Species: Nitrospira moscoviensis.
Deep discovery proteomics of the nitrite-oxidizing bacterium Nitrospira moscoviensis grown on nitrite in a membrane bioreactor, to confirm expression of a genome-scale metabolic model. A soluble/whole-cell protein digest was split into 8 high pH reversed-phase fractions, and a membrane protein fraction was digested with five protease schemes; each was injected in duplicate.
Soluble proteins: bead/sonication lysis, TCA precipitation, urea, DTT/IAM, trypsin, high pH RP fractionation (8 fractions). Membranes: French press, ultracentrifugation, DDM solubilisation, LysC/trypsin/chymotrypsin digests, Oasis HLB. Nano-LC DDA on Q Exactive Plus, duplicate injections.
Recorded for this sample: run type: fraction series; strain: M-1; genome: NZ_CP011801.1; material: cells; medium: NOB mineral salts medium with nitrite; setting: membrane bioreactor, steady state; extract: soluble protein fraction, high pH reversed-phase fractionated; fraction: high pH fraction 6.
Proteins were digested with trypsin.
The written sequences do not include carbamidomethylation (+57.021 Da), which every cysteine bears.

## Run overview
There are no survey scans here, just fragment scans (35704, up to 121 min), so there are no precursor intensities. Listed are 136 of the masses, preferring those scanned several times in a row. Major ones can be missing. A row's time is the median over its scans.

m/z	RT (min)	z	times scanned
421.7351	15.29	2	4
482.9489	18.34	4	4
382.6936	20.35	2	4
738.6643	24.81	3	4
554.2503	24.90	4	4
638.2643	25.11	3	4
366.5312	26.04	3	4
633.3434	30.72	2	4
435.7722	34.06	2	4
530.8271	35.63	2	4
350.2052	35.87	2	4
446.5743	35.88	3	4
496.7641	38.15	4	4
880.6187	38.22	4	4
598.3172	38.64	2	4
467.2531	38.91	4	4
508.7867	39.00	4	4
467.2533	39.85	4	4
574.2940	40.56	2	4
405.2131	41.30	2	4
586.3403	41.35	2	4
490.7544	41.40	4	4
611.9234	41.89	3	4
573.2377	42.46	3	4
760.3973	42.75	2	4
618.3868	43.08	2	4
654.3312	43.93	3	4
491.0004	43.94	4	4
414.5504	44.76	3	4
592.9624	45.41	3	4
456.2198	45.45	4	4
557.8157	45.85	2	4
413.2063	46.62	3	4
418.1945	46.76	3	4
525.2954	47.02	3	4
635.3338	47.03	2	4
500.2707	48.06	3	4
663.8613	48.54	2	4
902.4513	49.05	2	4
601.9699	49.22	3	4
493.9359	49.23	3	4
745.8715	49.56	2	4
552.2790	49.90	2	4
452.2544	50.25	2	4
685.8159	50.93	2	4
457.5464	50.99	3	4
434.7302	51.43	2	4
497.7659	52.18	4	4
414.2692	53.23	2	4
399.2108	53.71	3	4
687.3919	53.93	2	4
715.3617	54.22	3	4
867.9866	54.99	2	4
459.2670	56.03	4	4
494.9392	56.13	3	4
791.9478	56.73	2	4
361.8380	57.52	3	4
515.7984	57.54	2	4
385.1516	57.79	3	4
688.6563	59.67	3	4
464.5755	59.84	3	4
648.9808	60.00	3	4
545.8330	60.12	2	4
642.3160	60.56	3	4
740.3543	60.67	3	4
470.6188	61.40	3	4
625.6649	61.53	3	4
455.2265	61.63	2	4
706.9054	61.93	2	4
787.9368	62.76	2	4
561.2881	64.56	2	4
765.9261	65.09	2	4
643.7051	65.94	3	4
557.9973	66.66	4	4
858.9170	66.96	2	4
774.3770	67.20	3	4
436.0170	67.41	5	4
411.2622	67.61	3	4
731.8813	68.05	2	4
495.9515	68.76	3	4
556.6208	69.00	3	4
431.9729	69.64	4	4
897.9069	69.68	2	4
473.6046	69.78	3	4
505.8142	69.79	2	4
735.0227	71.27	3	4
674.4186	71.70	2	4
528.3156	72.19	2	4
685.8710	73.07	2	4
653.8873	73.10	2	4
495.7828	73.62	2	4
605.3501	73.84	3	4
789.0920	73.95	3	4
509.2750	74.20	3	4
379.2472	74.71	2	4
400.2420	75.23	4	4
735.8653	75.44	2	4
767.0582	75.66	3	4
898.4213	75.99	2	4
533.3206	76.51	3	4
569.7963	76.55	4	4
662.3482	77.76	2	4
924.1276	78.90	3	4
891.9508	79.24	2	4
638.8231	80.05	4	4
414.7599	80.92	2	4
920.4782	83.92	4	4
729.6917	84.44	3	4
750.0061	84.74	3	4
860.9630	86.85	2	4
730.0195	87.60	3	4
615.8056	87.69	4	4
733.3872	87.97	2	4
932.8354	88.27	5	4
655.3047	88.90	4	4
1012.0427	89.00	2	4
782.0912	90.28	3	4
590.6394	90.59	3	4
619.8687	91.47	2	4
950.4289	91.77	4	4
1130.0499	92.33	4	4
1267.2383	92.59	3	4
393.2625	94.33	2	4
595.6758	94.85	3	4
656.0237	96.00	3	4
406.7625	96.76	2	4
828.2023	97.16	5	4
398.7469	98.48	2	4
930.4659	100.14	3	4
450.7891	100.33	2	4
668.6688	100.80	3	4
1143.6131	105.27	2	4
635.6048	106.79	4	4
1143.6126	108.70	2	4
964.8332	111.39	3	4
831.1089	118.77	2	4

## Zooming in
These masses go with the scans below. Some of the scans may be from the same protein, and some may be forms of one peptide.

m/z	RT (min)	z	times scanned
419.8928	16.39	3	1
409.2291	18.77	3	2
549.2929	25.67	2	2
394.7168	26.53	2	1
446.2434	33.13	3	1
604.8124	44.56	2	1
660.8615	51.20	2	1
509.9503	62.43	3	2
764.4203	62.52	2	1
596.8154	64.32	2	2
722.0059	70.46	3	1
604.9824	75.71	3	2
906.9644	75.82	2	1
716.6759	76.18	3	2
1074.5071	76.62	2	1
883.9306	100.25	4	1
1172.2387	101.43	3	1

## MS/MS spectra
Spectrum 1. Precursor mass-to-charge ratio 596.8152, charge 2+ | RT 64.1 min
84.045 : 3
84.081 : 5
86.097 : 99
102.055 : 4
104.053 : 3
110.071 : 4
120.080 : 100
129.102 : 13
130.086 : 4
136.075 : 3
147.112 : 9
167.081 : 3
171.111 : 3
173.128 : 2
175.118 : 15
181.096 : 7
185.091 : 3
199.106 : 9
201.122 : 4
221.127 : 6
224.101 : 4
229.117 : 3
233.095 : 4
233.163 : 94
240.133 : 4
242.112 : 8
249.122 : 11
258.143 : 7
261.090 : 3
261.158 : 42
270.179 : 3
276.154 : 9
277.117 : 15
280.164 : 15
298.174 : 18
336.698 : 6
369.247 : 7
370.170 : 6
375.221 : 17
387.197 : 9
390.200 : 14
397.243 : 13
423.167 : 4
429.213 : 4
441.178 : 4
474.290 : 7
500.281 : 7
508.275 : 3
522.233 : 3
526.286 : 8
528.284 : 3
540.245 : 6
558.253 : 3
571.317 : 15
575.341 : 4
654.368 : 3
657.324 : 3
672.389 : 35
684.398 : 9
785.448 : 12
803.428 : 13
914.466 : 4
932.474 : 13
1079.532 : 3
ID: LFEMPTVVEK
Posterior probability: 99%
Close rivals: none in contention
Fragment annotation:
imm(E-18) 84.045
imm(K-17) 84.081
imm(L/I) 86.097
imm(E) 102.055
imm(M) 104.053
imm(F) 120.080
y1-18 129.102
y1-17 130.086
y1 147.112
internal-PT-28 171.111
internal-TV-28 173.128
internal-PT-18 181.096
internal-PT 199.106
internal-TV 201.122
internal-VE 229.117
internal-EM-28 233.095
a2 233.163
internal-FE-28 249.122
y2-18 258.143
internal-EM 261.090
b2 261.158
y2 276.154
internal-FE 277.117
internal-PTV-18 280.164
internal-PTV 298.174
y6^2+ 336.698
y3 375.221
b3 390.200
internal-PTVV 397.243
internal-MPTV 429.213
y4 474.290
internal-PTVVE 526.286
y5 575.341
y6 672.389
y7 803.428
y8-18 914.466
y8 932.474
y9 1079.532

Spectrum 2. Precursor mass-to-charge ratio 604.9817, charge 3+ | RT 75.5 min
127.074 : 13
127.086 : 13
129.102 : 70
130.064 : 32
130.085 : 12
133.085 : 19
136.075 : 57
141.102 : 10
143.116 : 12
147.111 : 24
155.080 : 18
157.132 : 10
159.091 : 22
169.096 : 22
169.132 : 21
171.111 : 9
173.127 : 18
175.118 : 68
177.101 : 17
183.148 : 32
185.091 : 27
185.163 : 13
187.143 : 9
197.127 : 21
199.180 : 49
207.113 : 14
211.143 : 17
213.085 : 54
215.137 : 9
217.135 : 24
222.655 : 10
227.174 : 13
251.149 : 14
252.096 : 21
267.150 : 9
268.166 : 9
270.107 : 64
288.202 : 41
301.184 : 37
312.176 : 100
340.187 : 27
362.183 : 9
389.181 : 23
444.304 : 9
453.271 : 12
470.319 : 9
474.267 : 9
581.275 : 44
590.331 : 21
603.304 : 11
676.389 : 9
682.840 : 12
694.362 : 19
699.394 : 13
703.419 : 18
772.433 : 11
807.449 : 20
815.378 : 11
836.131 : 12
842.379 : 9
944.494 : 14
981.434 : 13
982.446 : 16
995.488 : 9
ID: DPGFPIELHLIPGDHR
Posterior probability: 99%
Close rivals: none in contention
Fragment annotation:
y1 175.118
a2 185.091
b2 213.085
b3-18 252.096
internal-IPG 268.166
b3 270.107
y2 312.176
internal-PIE 340.187
internal-PIEL 453.271
y5 581.275
internal-PIELH 590.331
y6 694.362
y7 807.449
y8 944.494

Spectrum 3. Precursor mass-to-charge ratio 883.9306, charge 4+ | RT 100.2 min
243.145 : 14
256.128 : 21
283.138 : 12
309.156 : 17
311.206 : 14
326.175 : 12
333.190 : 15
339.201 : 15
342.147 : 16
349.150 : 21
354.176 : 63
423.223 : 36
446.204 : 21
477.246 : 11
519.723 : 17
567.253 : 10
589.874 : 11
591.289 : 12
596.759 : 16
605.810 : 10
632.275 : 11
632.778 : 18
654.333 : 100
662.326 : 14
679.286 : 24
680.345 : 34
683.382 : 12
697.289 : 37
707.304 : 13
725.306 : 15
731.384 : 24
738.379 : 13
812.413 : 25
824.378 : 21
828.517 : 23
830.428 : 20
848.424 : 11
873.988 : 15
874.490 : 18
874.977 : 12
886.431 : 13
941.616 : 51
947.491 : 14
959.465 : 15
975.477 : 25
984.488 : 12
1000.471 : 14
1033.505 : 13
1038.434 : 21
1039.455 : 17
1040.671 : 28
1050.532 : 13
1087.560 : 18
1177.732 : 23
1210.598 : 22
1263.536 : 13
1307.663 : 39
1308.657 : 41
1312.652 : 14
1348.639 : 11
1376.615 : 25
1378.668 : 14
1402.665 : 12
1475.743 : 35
ID: PEHTMTPPM[Oxidation]PGAIPGAQPGTAPAPPIDFLEYWK picked at isotope +2
Posterior probability: 85%
Close rivals: none in contention
Fragment annotation:
internal-PGT 256.128
internal-QPG 283.138
y2 333.190
internal-PGAI 339.201
internal-PPM[Oxidation] 342.147
b6^2+ 349.150
internal-PGAQ 354.176
internal-PPID 423.223
b8^2+ 446.204
b9^2+ 519.723
internal-PPM[Oxidation]PGA 567.253
b11^2+ 596.759
y9^2+ 605.810
b12^2+ 632.275
b12^2+ iso1 632.778
y10^2+ 654.333
b6-18 679.286
b6 697.289
y5 738.379
y7 1000.471
b9 1038.434
y9 1210.598
b12 1263.536
y10 1307.663
y10 iso1 1308.657
a13 1348.639
b13 1376.615
y12 1475.743

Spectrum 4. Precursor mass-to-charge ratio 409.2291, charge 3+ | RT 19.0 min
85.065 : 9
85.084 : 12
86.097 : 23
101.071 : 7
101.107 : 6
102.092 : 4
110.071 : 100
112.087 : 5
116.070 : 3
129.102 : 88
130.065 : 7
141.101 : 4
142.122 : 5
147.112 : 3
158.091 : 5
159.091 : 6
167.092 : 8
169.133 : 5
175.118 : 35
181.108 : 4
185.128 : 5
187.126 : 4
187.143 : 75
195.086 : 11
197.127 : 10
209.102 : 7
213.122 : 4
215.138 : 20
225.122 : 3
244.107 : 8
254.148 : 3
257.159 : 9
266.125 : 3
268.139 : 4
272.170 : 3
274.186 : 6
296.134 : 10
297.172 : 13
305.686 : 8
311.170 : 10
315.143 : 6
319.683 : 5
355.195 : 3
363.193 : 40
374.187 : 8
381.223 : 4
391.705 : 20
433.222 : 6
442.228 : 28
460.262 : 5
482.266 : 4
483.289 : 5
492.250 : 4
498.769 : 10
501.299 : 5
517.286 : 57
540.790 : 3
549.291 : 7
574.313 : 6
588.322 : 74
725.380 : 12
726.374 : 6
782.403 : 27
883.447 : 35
ID: KTLTGHAGWVR
Posterior probability: 99%
Close rivals: none in contention
Fragment annotation:
imm(L/I) 86.097
a1 101.107
imm(H) 110.071
imm(R-17) 112.087
y1-17 158.091
imm(W) 159.091
internal-GH-28 167.092
y1 175.118
internal-HA-28 181.108
internal-TL-28 187.143
internal-GH 195.086
internal-TL-18 197.127
internal-HA 209.102
b2-17 213.122
internal-TL 215.138
internal-GW 244.107
y2-17 257.159
internal-GHA 266.125
y2 274.186
internal-TGH 296.134
b6-17^2+ 311.170
internal-AGW 315.143
b6^2+ 319.683
y6^2+ 363.193
y7^2+ 391.705
y8-18^2+ 433.222
y8^2+ 442.228
y3 460.262
b5-18 483.289
y9^2+ 498.769
b5 501.299
y4 517.286
y10^2+ 549.291
y5 588.322
y6 725.380
y7 782.403
y8 883.447

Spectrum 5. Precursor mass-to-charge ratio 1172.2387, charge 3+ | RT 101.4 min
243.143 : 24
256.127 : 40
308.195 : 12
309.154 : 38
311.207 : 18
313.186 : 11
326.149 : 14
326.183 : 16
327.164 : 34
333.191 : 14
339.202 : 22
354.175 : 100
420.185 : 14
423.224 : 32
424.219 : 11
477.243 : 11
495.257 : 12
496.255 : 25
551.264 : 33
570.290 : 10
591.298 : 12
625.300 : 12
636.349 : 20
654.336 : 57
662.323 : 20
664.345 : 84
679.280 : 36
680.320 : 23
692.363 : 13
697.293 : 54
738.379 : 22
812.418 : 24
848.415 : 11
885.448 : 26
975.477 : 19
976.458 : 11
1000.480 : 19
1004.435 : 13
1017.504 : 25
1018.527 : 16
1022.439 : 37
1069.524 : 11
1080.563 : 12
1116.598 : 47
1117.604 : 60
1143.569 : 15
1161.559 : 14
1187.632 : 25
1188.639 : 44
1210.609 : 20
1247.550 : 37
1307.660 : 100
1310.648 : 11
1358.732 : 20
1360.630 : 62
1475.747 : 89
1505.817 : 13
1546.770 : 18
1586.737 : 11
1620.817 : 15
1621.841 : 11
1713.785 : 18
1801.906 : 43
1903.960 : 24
ID: PEHTMTPPMPGAIPGAQPGTAPAPPIDFLEYWK
Posterior probability: 90%
Close rivals: none in contention
Fragment annotation:
internal-PGT 256.127
internal-PPI 308.195
internal-PGTA 327.164
y2 333.191
internal-PGAI 339.202
internal-PGAQ 354.175
internal-PPID 423.224
internal-PGTAP 424.219
internal-PGTAPA 495.257
y3 496.255
internal-PPMPGA 551.264
internal-PPIDF 570.290
y4 625.300
y10^2+ 654.336
b6-18 679.280
b6 697.293
y5 738.379
y6 885.448
b20-17^2+ 976.458
y7 1000.480
b9-18 1004.435
b9 1022.439
y20-17^2+ 1069.524
y9 1210.609
b12 1247.550
y10 1307.660
b13 1360.630
y12 1475.747
y13 1546.770
b17 1713.785
y16 1801.906

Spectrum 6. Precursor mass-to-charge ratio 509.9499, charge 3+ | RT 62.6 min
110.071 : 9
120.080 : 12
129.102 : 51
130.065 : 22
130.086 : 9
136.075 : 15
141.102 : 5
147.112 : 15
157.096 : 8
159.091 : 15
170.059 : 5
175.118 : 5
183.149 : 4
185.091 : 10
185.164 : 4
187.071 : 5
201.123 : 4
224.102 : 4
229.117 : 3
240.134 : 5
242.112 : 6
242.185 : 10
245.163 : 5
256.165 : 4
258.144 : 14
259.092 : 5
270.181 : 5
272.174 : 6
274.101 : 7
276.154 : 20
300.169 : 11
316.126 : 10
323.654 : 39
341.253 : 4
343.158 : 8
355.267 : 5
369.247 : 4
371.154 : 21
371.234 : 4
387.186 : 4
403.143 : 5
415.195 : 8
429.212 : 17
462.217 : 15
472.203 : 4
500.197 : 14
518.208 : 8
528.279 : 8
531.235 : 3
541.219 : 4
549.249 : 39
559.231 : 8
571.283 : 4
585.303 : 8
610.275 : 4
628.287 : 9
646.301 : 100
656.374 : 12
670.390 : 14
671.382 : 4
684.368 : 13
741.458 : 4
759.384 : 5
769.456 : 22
ID: IKIWEVLPSGEEK
Posterior probability: 99%
Close rivals: none in contention
Fragment annotation:
y1-18 129.102
y1-17 130.086
y1 147.112
internal-PS-28 157.096
imm(W) 159.091
internal-PS 185.091
internal-GE 187.071
internal-EV-28 201.123
internal-PSG-18 224.102
internal-EV 229.117
internal-PSG 242.112
b2 242.185
y2-18 258.144
internal-EE 259.092
internal-IW-28 272.174
internal-SGE 274.101
y2 276.154
internal-IW 300.169
internal-WE 316.126
y6^2+ 323.654
b3 355.267
internal-PSGE 371.154
y3-18 387.186
internal-SGEE 403.143
internal-WEV 415.195
internal-IWE 429.212
y4 462.217
internal-PSGEE 500.197
internal-IWEV 528.279
y5-18 531.235
y5 549.249
y6-18 628.287
y6 646.301
b5 670.390
a6 741.458
y7 759.384
b6 769.456

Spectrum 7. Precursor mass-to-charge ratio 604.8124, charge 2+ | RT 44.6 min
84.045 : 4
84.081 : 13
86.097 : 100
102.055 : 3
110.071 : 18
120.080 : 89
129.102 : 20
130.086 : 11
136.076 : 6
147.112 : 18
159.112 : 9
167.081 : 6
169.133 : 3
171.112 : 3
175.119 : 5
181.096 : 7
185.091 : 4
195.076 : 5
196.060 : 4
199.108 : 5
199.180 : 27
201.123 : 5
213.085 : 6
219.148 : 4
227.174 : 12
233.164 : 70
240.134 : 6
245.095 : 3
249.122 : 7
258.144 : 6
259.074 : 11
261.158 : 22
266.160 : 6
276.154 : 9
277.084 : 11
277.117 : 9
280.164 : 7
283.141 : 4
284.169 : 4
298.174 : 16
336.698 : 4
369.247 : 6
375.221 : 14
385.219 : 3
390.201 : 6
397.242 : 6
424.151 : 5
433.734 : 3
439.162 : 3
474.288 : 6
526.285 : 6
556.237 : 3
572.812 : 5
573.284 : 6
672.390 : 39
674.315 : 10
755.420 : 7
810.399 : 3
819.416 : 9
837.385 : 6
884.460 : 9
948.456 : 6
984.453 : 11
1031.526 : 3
Against scan 1, this peptide measures about 15.99 Da heavier. The peaks in common include that scan's b2, b3, y1, y2, y3, y4, y6 and y6^2+. Shifted by that mass: that scan's y7 to 819.416, y8 to 948.456.
ID: LFEM[Oxidation]PTVVEK
Posterior probability: 99%
Close rivals: none in contention
Fragment annotation:
imm(E-18) 84.045
imm(K-17) 84.081
imm(L/I) 86.097
imm(E) 102.055
imm(F) 120.080
y1-18 129.102
y1-17 130.086
y1 147.112
internal-PT-28 171.112
internal-PT-18 181.096
internal-PT 199.108
internal-TV 201.123
a2 233.164
internal-M[Oxidation]P 245.095
internal-FE-28 249.122
y2-18 258.144
internal-EM[Oxidation]-18 259.074
b2 261.158
y2 276.154
internal-EM[Oxidation] 277.084
internal-FE 277.117
internal-PTV-18 280.164
internal-PTV 298.174
y6^2+ 336.698
y3 375.221
b3 390.201
internal-PTVV 397.242
internal-FEM[Oxidation] 424.151
y4 474.288
internal-PTVVE 526.285
precursor-64^2+ 572.812
y6 672.390
y7-64 755.420
y7 819.416
y8 948.456

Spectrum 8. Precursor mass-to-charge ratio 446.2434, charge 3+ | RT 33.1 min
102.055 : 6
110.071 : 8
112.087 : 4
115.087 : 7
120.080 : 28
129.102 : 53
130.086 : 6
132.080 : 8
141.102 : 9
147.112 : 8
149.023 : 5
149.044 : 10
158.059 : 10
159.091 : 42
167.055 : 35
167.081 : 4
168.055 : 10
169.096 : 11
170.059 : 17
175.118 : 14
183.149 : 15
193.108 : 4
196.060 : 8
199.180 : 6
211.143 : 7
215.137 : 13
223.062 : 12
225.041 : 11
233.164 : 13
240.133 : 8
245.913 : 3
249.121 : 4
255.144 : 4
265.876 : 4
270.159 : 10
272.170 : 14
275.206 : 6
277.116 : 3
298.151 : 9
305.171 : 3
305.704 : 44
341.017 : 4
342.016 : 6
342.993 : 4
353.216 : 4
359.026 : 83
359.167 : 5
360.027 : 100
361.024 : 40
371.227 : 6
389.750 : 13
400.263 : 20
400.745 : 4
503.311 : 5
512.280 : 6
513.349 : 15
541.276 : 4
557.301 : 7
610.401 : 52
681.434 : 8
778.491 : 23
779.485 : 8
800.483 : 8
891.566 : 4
Relative to scan 7, the neutral mass is about 128.10 Da heavier. Recurring here: that scan's y1. Moved by the same mass, divided by the ion's charge: scan 7's y3 to 503.311 (y4 here), y6 to 800.483 (y7 here), y6^2+ to 400.745 (y7^2+ here).
ID: LFEM[Oxidation]PTVVEKK
Posterior probability: 90%
Close rivals: none in contention
Fragment annotation:
imm(E) 102.055
imm(F) 120.080
y1-18 129.102
y1-17 130.086
y1 147.112
a2 233.164
y2 275.206
y7^2+ 400.745
y4 503.311
y7 800.483
Probable co-eluting peptide: WKELPAPIKPR (3+, m/z 445.60): y1 175.118, y2 272.170, y3 400.263, y4 513.349, b4 557.301, y5 610.401, y6 681.434, y7 778.491

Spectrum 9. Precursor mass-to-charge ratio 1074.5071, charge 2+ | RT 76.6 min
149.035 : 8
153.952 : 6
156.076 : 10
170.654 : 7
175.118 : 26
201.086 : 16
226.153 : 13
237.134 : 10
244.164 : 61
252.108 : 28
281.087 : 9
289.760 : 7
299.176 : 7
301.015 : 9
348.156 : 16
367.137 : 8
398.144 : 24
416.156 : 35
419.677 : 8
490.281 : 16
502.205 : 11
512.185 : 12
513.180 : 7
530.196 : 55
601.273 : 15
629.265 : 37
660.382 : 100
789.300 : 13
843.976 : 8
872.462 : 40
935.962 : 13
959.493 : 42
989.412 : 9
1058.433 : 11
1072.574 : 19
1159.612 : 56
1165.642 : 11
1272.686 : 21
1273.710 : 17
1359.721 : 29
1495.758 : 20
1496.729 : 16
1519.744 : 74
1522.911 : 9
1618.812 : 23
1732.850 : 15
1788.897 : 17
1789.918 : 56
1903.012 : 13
ID: YDHNVCSLSLSPDGLMLAR
Posterior probability: 99%
Close rivals: none in contention
Fragment annotation:
y1 175.118
internal-HN 252.108
internal-DHN 367.137
b3-18 398.144
b3 416.156
y4 490.281
a4 502.205
b4-18 512.185
b4-17 513.180
b4 530.196
a5 601.273
b5 629.265
y6 660.382
b6 789.300
y8 872.462
y9 959.493
b8 989.412
b9-18 1058.433
y10 1072.574
y11 1159.612
y12 1272.686
y13 1359.721
y14 1519.744
y15 1618.812
y16 1732.850

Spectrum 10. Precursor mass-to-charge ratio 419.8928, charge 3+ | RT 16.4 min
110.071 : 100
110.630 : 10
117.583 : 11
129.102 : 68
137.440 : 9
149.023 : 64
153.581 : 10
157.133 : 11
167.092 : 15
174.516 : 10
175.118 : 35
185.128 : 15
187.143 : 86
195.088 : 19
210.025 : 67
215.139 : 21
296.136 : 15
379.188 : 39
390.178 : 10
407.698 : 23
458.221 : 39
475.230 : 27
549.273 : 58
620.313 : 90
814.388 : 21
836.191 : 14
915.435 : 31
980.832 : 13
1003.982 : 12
Compared with scan 4, the neutral mass is about 31.99 Da heavier. The peaks in common include scan 4's y1. Moved by the same mass, divided by the ion's charge: scan 4's y4 to 549.273, y5 to 620.313, y6^2+ to 379.188, y7 to 814.388, y7^2+ to 407.698.
ID: KTLTGHAGW[Dioxidation]VR
Posterior probability: 85%
Close rivals: none in contention
Fragment annotation:
imm(H) 110.071
internal-GH-28 167.092
y1 175.118
internal-TL-28 187.143
internal-GH 195.088
internal-TL 215.139
y6^2+ 379.188
y7^2+ 407.698
y8^2+ 458.221
y3-17 475.230
y4 549.273
y5 620.313
y7 814.388
y8 915.435

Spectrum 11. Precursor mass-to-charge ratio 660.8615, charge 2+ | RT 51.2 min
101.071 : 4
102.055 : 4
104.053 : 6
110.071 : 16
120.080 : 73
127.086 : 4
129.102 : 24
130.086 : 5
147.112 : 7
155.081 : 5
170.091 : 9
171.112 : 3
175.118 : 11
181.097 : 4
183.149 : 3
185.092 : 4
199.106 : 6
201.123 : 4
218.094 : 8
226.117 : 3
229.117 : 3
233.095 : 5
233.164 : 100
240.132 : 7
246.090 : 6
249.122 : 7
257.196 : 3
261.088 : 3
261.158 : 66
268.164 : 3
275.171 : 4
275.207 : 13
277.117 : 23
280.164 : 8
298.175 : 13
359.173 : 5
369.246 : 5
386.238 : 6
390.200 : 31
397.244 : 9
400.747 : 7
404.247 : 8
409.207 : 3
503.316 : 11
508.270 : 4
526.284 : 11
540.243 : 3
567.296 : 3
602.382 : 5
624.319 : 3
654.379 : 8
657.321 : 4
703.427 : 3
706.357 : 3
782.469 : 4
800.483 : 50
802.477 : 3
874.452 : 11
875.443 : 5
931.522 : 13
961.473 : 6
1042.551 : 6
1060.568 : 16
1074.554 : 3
Compared with scan 8, this peptide measures about 16.00 Da lighter. Recurring here: that scan's y1, y2, y4, y7 and y7^2+.
ID: LFEMPTVVEKK
Posterior probability: 99%
Close rivals: none in contention
Fragment annotation:
imm(E) 102.055
imm(M) 104.053
imm(F) 120.080
y1-18 129.102
y1-17 130.086
y1 147.112
internal-PT-28 171.112
internal-PT-18 181.097
internal-PT 199.106
internal-TV 201.123
internal-VE 229.117
internal-EM-28 233.095
a2 233.164
internal-FE-28 249.122
y2-18 257.196
internal-EM 261.088
b2 261.158
y2 275.207
internal-FE 277.117
internal-PTV-18 280.164
internal-PTV 298.175
y3-18 386.238
b3 390.200
internal-PTVV 397.244
y7^2+ 400.747
y3 404.247
y4 503.316
internal-PTVVE 526.284
y5 602.382
internal-PTVVEK 654.379
y6 703.427
y7-18 782.469
y7 800.483
y8 931.522
y9-18 1042.551
y9 1060.568

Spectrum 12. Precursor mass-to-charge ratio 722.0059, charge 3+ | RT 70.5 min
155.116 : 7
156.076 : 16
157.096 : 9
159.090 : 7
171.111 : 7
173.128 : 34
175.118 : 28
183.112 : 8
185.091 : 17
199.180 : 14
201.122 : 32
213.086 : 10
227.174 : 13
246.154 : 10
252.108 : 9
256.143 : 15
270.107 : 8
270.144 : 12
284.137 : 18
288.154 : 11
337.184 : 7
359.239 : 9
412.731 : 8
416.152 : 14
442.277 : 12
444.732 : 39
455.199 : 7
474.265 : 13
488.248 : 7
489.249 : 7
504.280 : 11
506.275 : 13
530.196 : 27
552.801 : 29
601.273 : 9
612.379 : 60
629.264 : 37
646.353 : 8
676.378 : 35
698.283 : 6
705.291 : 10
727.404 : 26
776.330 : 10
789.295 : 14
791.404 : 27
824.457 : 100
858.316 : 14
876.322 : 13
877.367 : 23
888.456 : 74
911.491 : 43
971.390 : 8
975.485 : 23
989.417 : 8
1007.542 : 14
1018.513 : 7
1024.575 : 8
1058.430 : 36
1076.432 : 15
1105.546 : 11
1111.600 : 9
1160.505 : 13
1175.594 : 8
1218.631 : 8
Compared with scan 9, the neutral mass is about 16.00 Da heavier. Shared peaks include that scan's b3, b4, b5, b6, b8 and y1. Shifted by that mass: that scan's y4 to 506.275, y6 to 676.378, y8 to 888.456, y9 to 975.485, y11 to 1175.594.
ID: YDHNVCSLSLSPDGLM[Oxidation]LAR
Posterior probability: 99%
Close rivals: none in contention
Fragment annotation:
y1 175.118
y2 246.154
internal-PDG 270.107
internal-SLS-18 270.144
internal-SLS 288.154
y3 359.239
y8-64^2+ 412.731
b3 416.152
y4-64 442.277
y8^2+ 444.732
y9^2+ 488.248
y4-17 489.249
y4 506.275
b4 530.196
a5 601.273
y6-64 612.379
b5 629.264
y6 676.378
y7-64 727.404
b6 789.295
y7 791.404
y8-64 824.457
b7-18 858.316
b7 876.322
y8 888.456
y9-64 911.491
b8-18 971.390
y9 975.485
b8 989.417
y10-64 1024.575
b9-18 1058.430
b9 1076.432
y11-64 1111.600
y11 1175.594

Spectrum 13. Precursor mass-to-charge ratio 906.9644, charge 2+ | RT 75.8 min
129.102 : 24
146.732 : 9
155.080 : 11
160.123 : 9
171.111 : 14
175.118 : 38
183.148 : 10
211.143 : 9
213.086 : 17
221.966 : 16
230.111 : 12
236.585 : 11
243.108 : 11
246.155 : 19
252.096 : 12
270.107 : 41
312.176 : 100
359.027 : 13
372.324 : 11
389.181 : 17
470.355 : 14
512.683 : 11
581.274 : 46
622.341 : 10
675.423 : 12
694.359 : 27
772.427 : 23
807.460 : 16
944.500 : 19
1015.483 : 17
Same neutral mass as scan 2, in a different charge state and at about the same time. Shared peaks include scan 2's b2, b3, y1, y2, y5, y6 and y8.
ID: DPGFPIELHLIPGDHR
Posterior probability: 90%
Close rivals: none in contention
Fragment annotation:
internal-PG 155.080
y1 175.118
internal-PI-28 183.148
internal-PI 211.143
b2 213.086
b3-18 252.096
b3 270.107
y2 312.176
y5 581.274
y6 694.359
y8 944.500

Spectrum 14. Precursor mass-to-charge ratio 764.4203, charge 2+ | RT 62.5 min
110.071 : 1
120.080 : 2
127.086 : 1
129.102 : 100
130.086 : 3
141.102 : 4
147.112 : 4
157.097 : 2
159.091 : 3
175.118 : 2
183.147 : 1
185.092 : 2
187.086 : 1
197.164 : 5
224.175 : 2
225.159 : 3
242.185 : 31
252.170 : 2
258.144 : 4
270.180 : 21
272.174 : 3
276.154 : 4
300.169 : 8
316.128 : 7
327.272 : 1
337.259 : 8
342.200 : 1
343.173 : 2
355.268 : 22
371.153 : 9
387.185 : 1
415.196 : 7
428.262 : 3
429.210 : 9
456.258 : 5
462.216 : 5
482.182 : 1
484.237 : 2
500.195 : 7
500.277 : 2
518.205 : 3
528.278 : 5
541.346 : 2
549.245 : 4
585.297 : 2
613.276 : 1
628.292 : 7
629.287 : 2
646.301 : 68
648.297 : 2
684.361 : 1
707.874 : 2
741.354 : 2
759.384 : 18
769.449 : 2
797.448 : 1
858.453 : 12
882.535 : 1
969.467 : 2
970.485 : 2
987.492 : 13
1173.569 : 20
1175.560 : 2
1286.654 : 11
Same neutral mass as scan 6, in a different charge state and at about the same time. The peaks in common include that scan's b3, b6, y1, y2, y4, y5, y6 and y7.
ID: IKIWEVLPSGEEK
Posterior probability: 99%
Close rivals: none in contention
Fragment annotation:
y1-18 129.102
y1-17 130.086
y1 147.112
internal-PS-28 157.097
imm(W) 159.091
internal-PS 185.092
b2-18 224.175
b2-17 225.159
b2 242.185
y2-18 258.144
internal-IW-28 272.174
y2 276.154
internal-IW 300.169
internal-WE 316.128
a3 327.272
b3-18 337.259
internal-EVL 342.200
b3 355.268
internal-PSGE 371.153
y3-18 387.185
internal-WEV 415.196
internal-KIW 428.262
internal-IWE 429.210
y4 462.216
internal-PSGEE 500.195
internal-IWEV 528.278
b4 541.346
y5 549.245
y6-18 628.292
y6 646.301
y12^2+ 707.874
y7 759.384
b6 769.449
y8 858.453
b7 882.535
y9 987.492
y10 1173.569
y11 1286.654

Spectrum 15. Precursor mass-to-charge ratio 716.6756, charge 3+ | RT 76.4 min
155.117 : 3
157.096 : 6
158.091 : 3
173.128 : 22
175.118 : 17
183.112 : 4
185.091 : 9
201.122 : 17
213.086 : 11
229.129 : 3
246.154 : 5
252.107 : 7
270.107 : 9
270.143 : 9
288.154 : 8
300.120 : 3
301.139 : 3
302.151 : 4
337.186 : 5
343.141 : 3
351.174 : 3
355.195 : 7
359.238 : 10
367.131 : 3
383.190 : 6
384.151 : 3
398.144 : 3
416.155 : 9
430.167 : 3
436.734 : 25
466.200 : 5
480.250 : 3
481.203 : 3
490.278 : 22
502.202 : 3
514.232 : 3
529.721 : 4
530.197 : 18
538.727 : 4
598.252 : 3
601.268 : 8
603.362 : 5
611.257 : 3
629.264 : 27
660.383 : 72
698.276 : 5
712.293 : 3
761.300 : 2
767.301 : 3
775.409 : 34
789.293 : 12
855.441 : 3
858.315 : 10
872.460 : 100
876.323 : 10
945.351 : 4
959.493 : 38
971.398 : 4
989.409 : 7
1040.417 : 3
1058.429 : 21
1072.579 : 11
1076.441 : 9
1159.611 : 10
The same neutral mass as scan 9, at another charge and at about the same time. Shared peaks include that scan's b8, y1, y4, y6, y8, y9, y10 and y11.
ID: YDHNVCSLSLSPDGLMLAR
Posterior probability: 99%
Close rivals: none in contention
Fragment annotation:
internal-SP-28 157.096
y1-17 158.091
internal-SL-28 173.128
y1 175.118
internal-SL-18 183.112
internal-SP 185.091
internal-SL 201.122
internal-PD 213.086
y2-17 229.129
y2 246.154
internal-HN 252.107
internal-PDG 270.107
internal-SLS-18 270.143
internal-SLS 288.154
internal-SPD 300.120
internal-GLM 302.151
internal-HNV 351.174
y3 359.238
internal-DHN 367.131
internal-PDGL 383.190
b3-18 398.144
b3 416.155
y8^2+ 436.734
internal-DHNV 466.200
y9^2+ 480.250
y4 490.278
a4 502.202
internal-PDGLM 514.232
b9-18^2+ 529.721
b4 530.197
b9^2+ 538.727
a5 601.268
y5 603.362
b5-18 611.257
b5 629.264
y6 660.383
a6 761.300
y7 775.409
b6 789.293
y8-17 855.441
b7-18 858.315
y8 872.460
b7 876.323
y9 959.493
b8-18 971.398
b8 989.409
b9-18 1058.429
y10 1072.579
b9 1076.441
y11 1159.611

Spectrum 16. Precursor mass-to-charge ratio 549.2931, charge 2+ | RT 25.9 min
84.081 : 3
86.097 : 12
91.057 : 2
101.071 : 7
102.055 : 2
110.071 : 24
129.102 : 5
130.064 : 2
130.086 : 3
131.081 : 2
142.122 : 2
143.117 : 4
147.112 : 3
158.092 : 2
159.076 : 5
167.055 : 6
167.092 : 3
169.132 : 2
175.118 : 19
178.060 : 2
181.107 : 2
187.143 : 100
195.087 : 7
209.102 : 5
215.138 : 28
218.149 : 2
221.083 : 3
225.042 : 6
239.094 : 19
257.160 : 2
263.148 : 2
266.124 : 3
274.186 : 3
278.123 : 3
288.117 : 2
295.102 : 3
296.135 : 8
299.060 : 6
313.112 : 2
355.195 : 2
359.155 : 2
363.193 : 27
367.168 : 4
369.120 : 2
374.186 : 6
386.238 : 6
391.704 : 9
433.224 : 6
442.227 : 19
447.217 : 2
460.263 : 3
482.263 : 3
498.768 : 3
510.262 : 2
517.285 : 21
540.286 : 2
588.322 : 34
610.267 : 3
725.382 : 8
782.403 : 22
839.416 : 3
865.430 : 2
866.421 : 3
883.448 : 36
Relative to scan 4, this peptide measures about 128.09 Da lighter. Shared peaks include that scan's y5, y6, y6^2+, y7, y7^2+, y8, y8^2+ and y9^2+.
ID: TLTGHAGWVR
Posterior probability: 99%
Close rivals: none in contention
Fragment annotation:
imm(L/I) 86.097
imm(H) 110.071
internal-TG-28 131.081
y1-17 158.092
internal-TG 159.076
internal-GH-28 167.092
y1 175.118
internal-HA-28 181.107
a2 187.143
internal-GH 195.087
internal-HA 209.102
b2 215.138
y2-17 257.160
internal-GHA 266.124
y2 274.186
internal-TGH-18 278.123
internal-TGH 296.135
b4-18 355.195
y6^2+ 363.193
internal-TGHA 367.168
y7^2+ 391.704
y8-18^2+ 433.224
y8^2+ 442.227
y3 460.263
y9^2+ 498.768
b5 510.262
y4 517.285
precursor-18^2+ 540.286
y5 588.322
y6 725.382
y7 782.403
y8-18 865.430
y8-17 866.421
y8 883.448

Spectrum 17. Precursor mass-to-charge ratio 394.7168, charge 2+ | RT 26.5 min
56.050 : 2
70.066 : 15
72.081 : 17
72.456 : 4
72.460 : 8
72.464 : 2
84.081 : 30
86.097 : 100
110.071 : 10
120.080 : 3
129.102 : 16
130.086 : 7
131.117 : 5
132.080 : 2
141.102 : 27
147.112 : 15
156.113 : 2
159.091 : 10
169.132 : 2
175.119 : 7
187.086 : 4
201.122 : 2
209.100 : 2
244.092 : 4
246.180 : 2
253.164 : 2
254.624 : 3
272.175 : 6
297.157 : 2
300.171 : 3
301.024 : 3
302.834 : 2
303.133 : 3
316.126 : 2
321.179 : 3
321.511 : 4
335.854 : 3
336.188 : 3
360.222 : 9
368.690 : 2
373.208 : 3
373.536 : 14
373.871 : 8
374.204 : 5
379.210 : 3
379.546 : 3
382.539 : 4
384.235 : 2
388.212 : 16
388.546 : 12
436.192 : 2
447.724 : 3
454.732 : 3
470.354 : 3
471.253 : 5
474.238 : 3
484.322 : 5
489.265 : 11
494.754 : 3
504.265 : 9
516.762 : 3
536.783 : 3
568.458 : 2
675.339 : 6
ID: LWEGGVK
Posterior probability: 99%
Close rivals: none in contention
Fragment annotation:
imm(V) 72.081
imm(K-17) 84.081
imm(L/I) 86.097
y1-18 129.102
y1-17 130.086
y1 147.112
imm(W) 159.091
internal-EGG 244.092
y2 246.180
a2 272.175
b2 300.171
y4 360.222
y5-18 471.253
y5 489.265
y6 675.339

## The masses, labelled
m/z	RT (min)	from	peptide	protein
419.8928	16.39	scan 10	KTLTGHAGW[Dioxidation]VR	Uncharacterized protein (A0A0K2GGD6)
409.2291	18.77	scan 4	KTLTGHAGWVR	Uncharacterized protein (A0A0K2GGD6)
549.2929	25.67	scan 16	TLTGHAGWVR	Uncharacterized protein (A0A0K2GGD6)
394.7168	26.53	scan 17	LWEGGVK	Uncharacterized protein (A0A0K2GGD6)
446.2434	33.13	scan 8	LFEM[Oxidation]PTVVEKK	Uncharacterized protein (A0A0K2GGD6)
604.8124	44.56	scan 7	LFEM[Oxidation]PTVVEK	Uncharacterized protein (A0A0K2GGD6)
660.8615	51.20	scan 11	LFEMPTVVEKK	Uncharacterized protein (A0A0K2GGD6)
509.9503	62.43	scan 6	IKIWEVLPSGEEK	Uncharacterized protein (A0A0K2GGD6)
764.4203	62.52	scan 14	IKIWEVLPSGEEK	Uncharacterized protein (A0A0K2GGD6)
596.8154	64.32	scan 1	LFEMPTVVEK	Uncharacterized protein (A0A0K2GGD6)
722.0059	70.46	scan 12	YDHNVCSLSLSPDGLM[Oxidation]LAR	Uncharacterized protein (A0A0K2GGD6)
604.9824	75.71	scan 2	DPGFPIELHLIPGDHR	Serine aminopeptidase S33 domain-containing protein (A0A0K2GKR5)
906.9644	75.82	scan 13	DPGFPIELHLIPGDHR	Serine aminopeptidase S33 domain-containing protein (A0A0K2GKR5)
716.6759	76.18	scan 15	YDHNVCSLSLSPDGLMLAR	Uncharacterized protein (A0A0K2GGD6)
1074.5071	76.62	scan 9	YDHNVCSLSLSPDGLMLAR	Uncharacterized protein (A0A0K2GGD6)
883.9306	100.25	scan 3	PEHTMTPPM[Oxidation]PGAIPGAQPGTAPAPPIDFLEYWK picked at isotope +2	Uncharacterized protein (A0A0K2GGD6)
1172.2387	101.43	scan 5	PEHTMTPPMPGAIPGAQPGTAPAPPIDFLEYWK	Uncharacterized protein (A0A0K2GGD6)

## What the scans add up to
- Scans 1, 3, 4, 5, 6, 7, 8, 9, 10, 11, 12, 14, 15, 16 and 17: 8 peptides of Uncharacterized protein (NITMOv2_3628, A0A0K2GGD6). These scans cover residues 2-34, 131-149, 202-214, 273-293 and 357-363 of its 366 residues.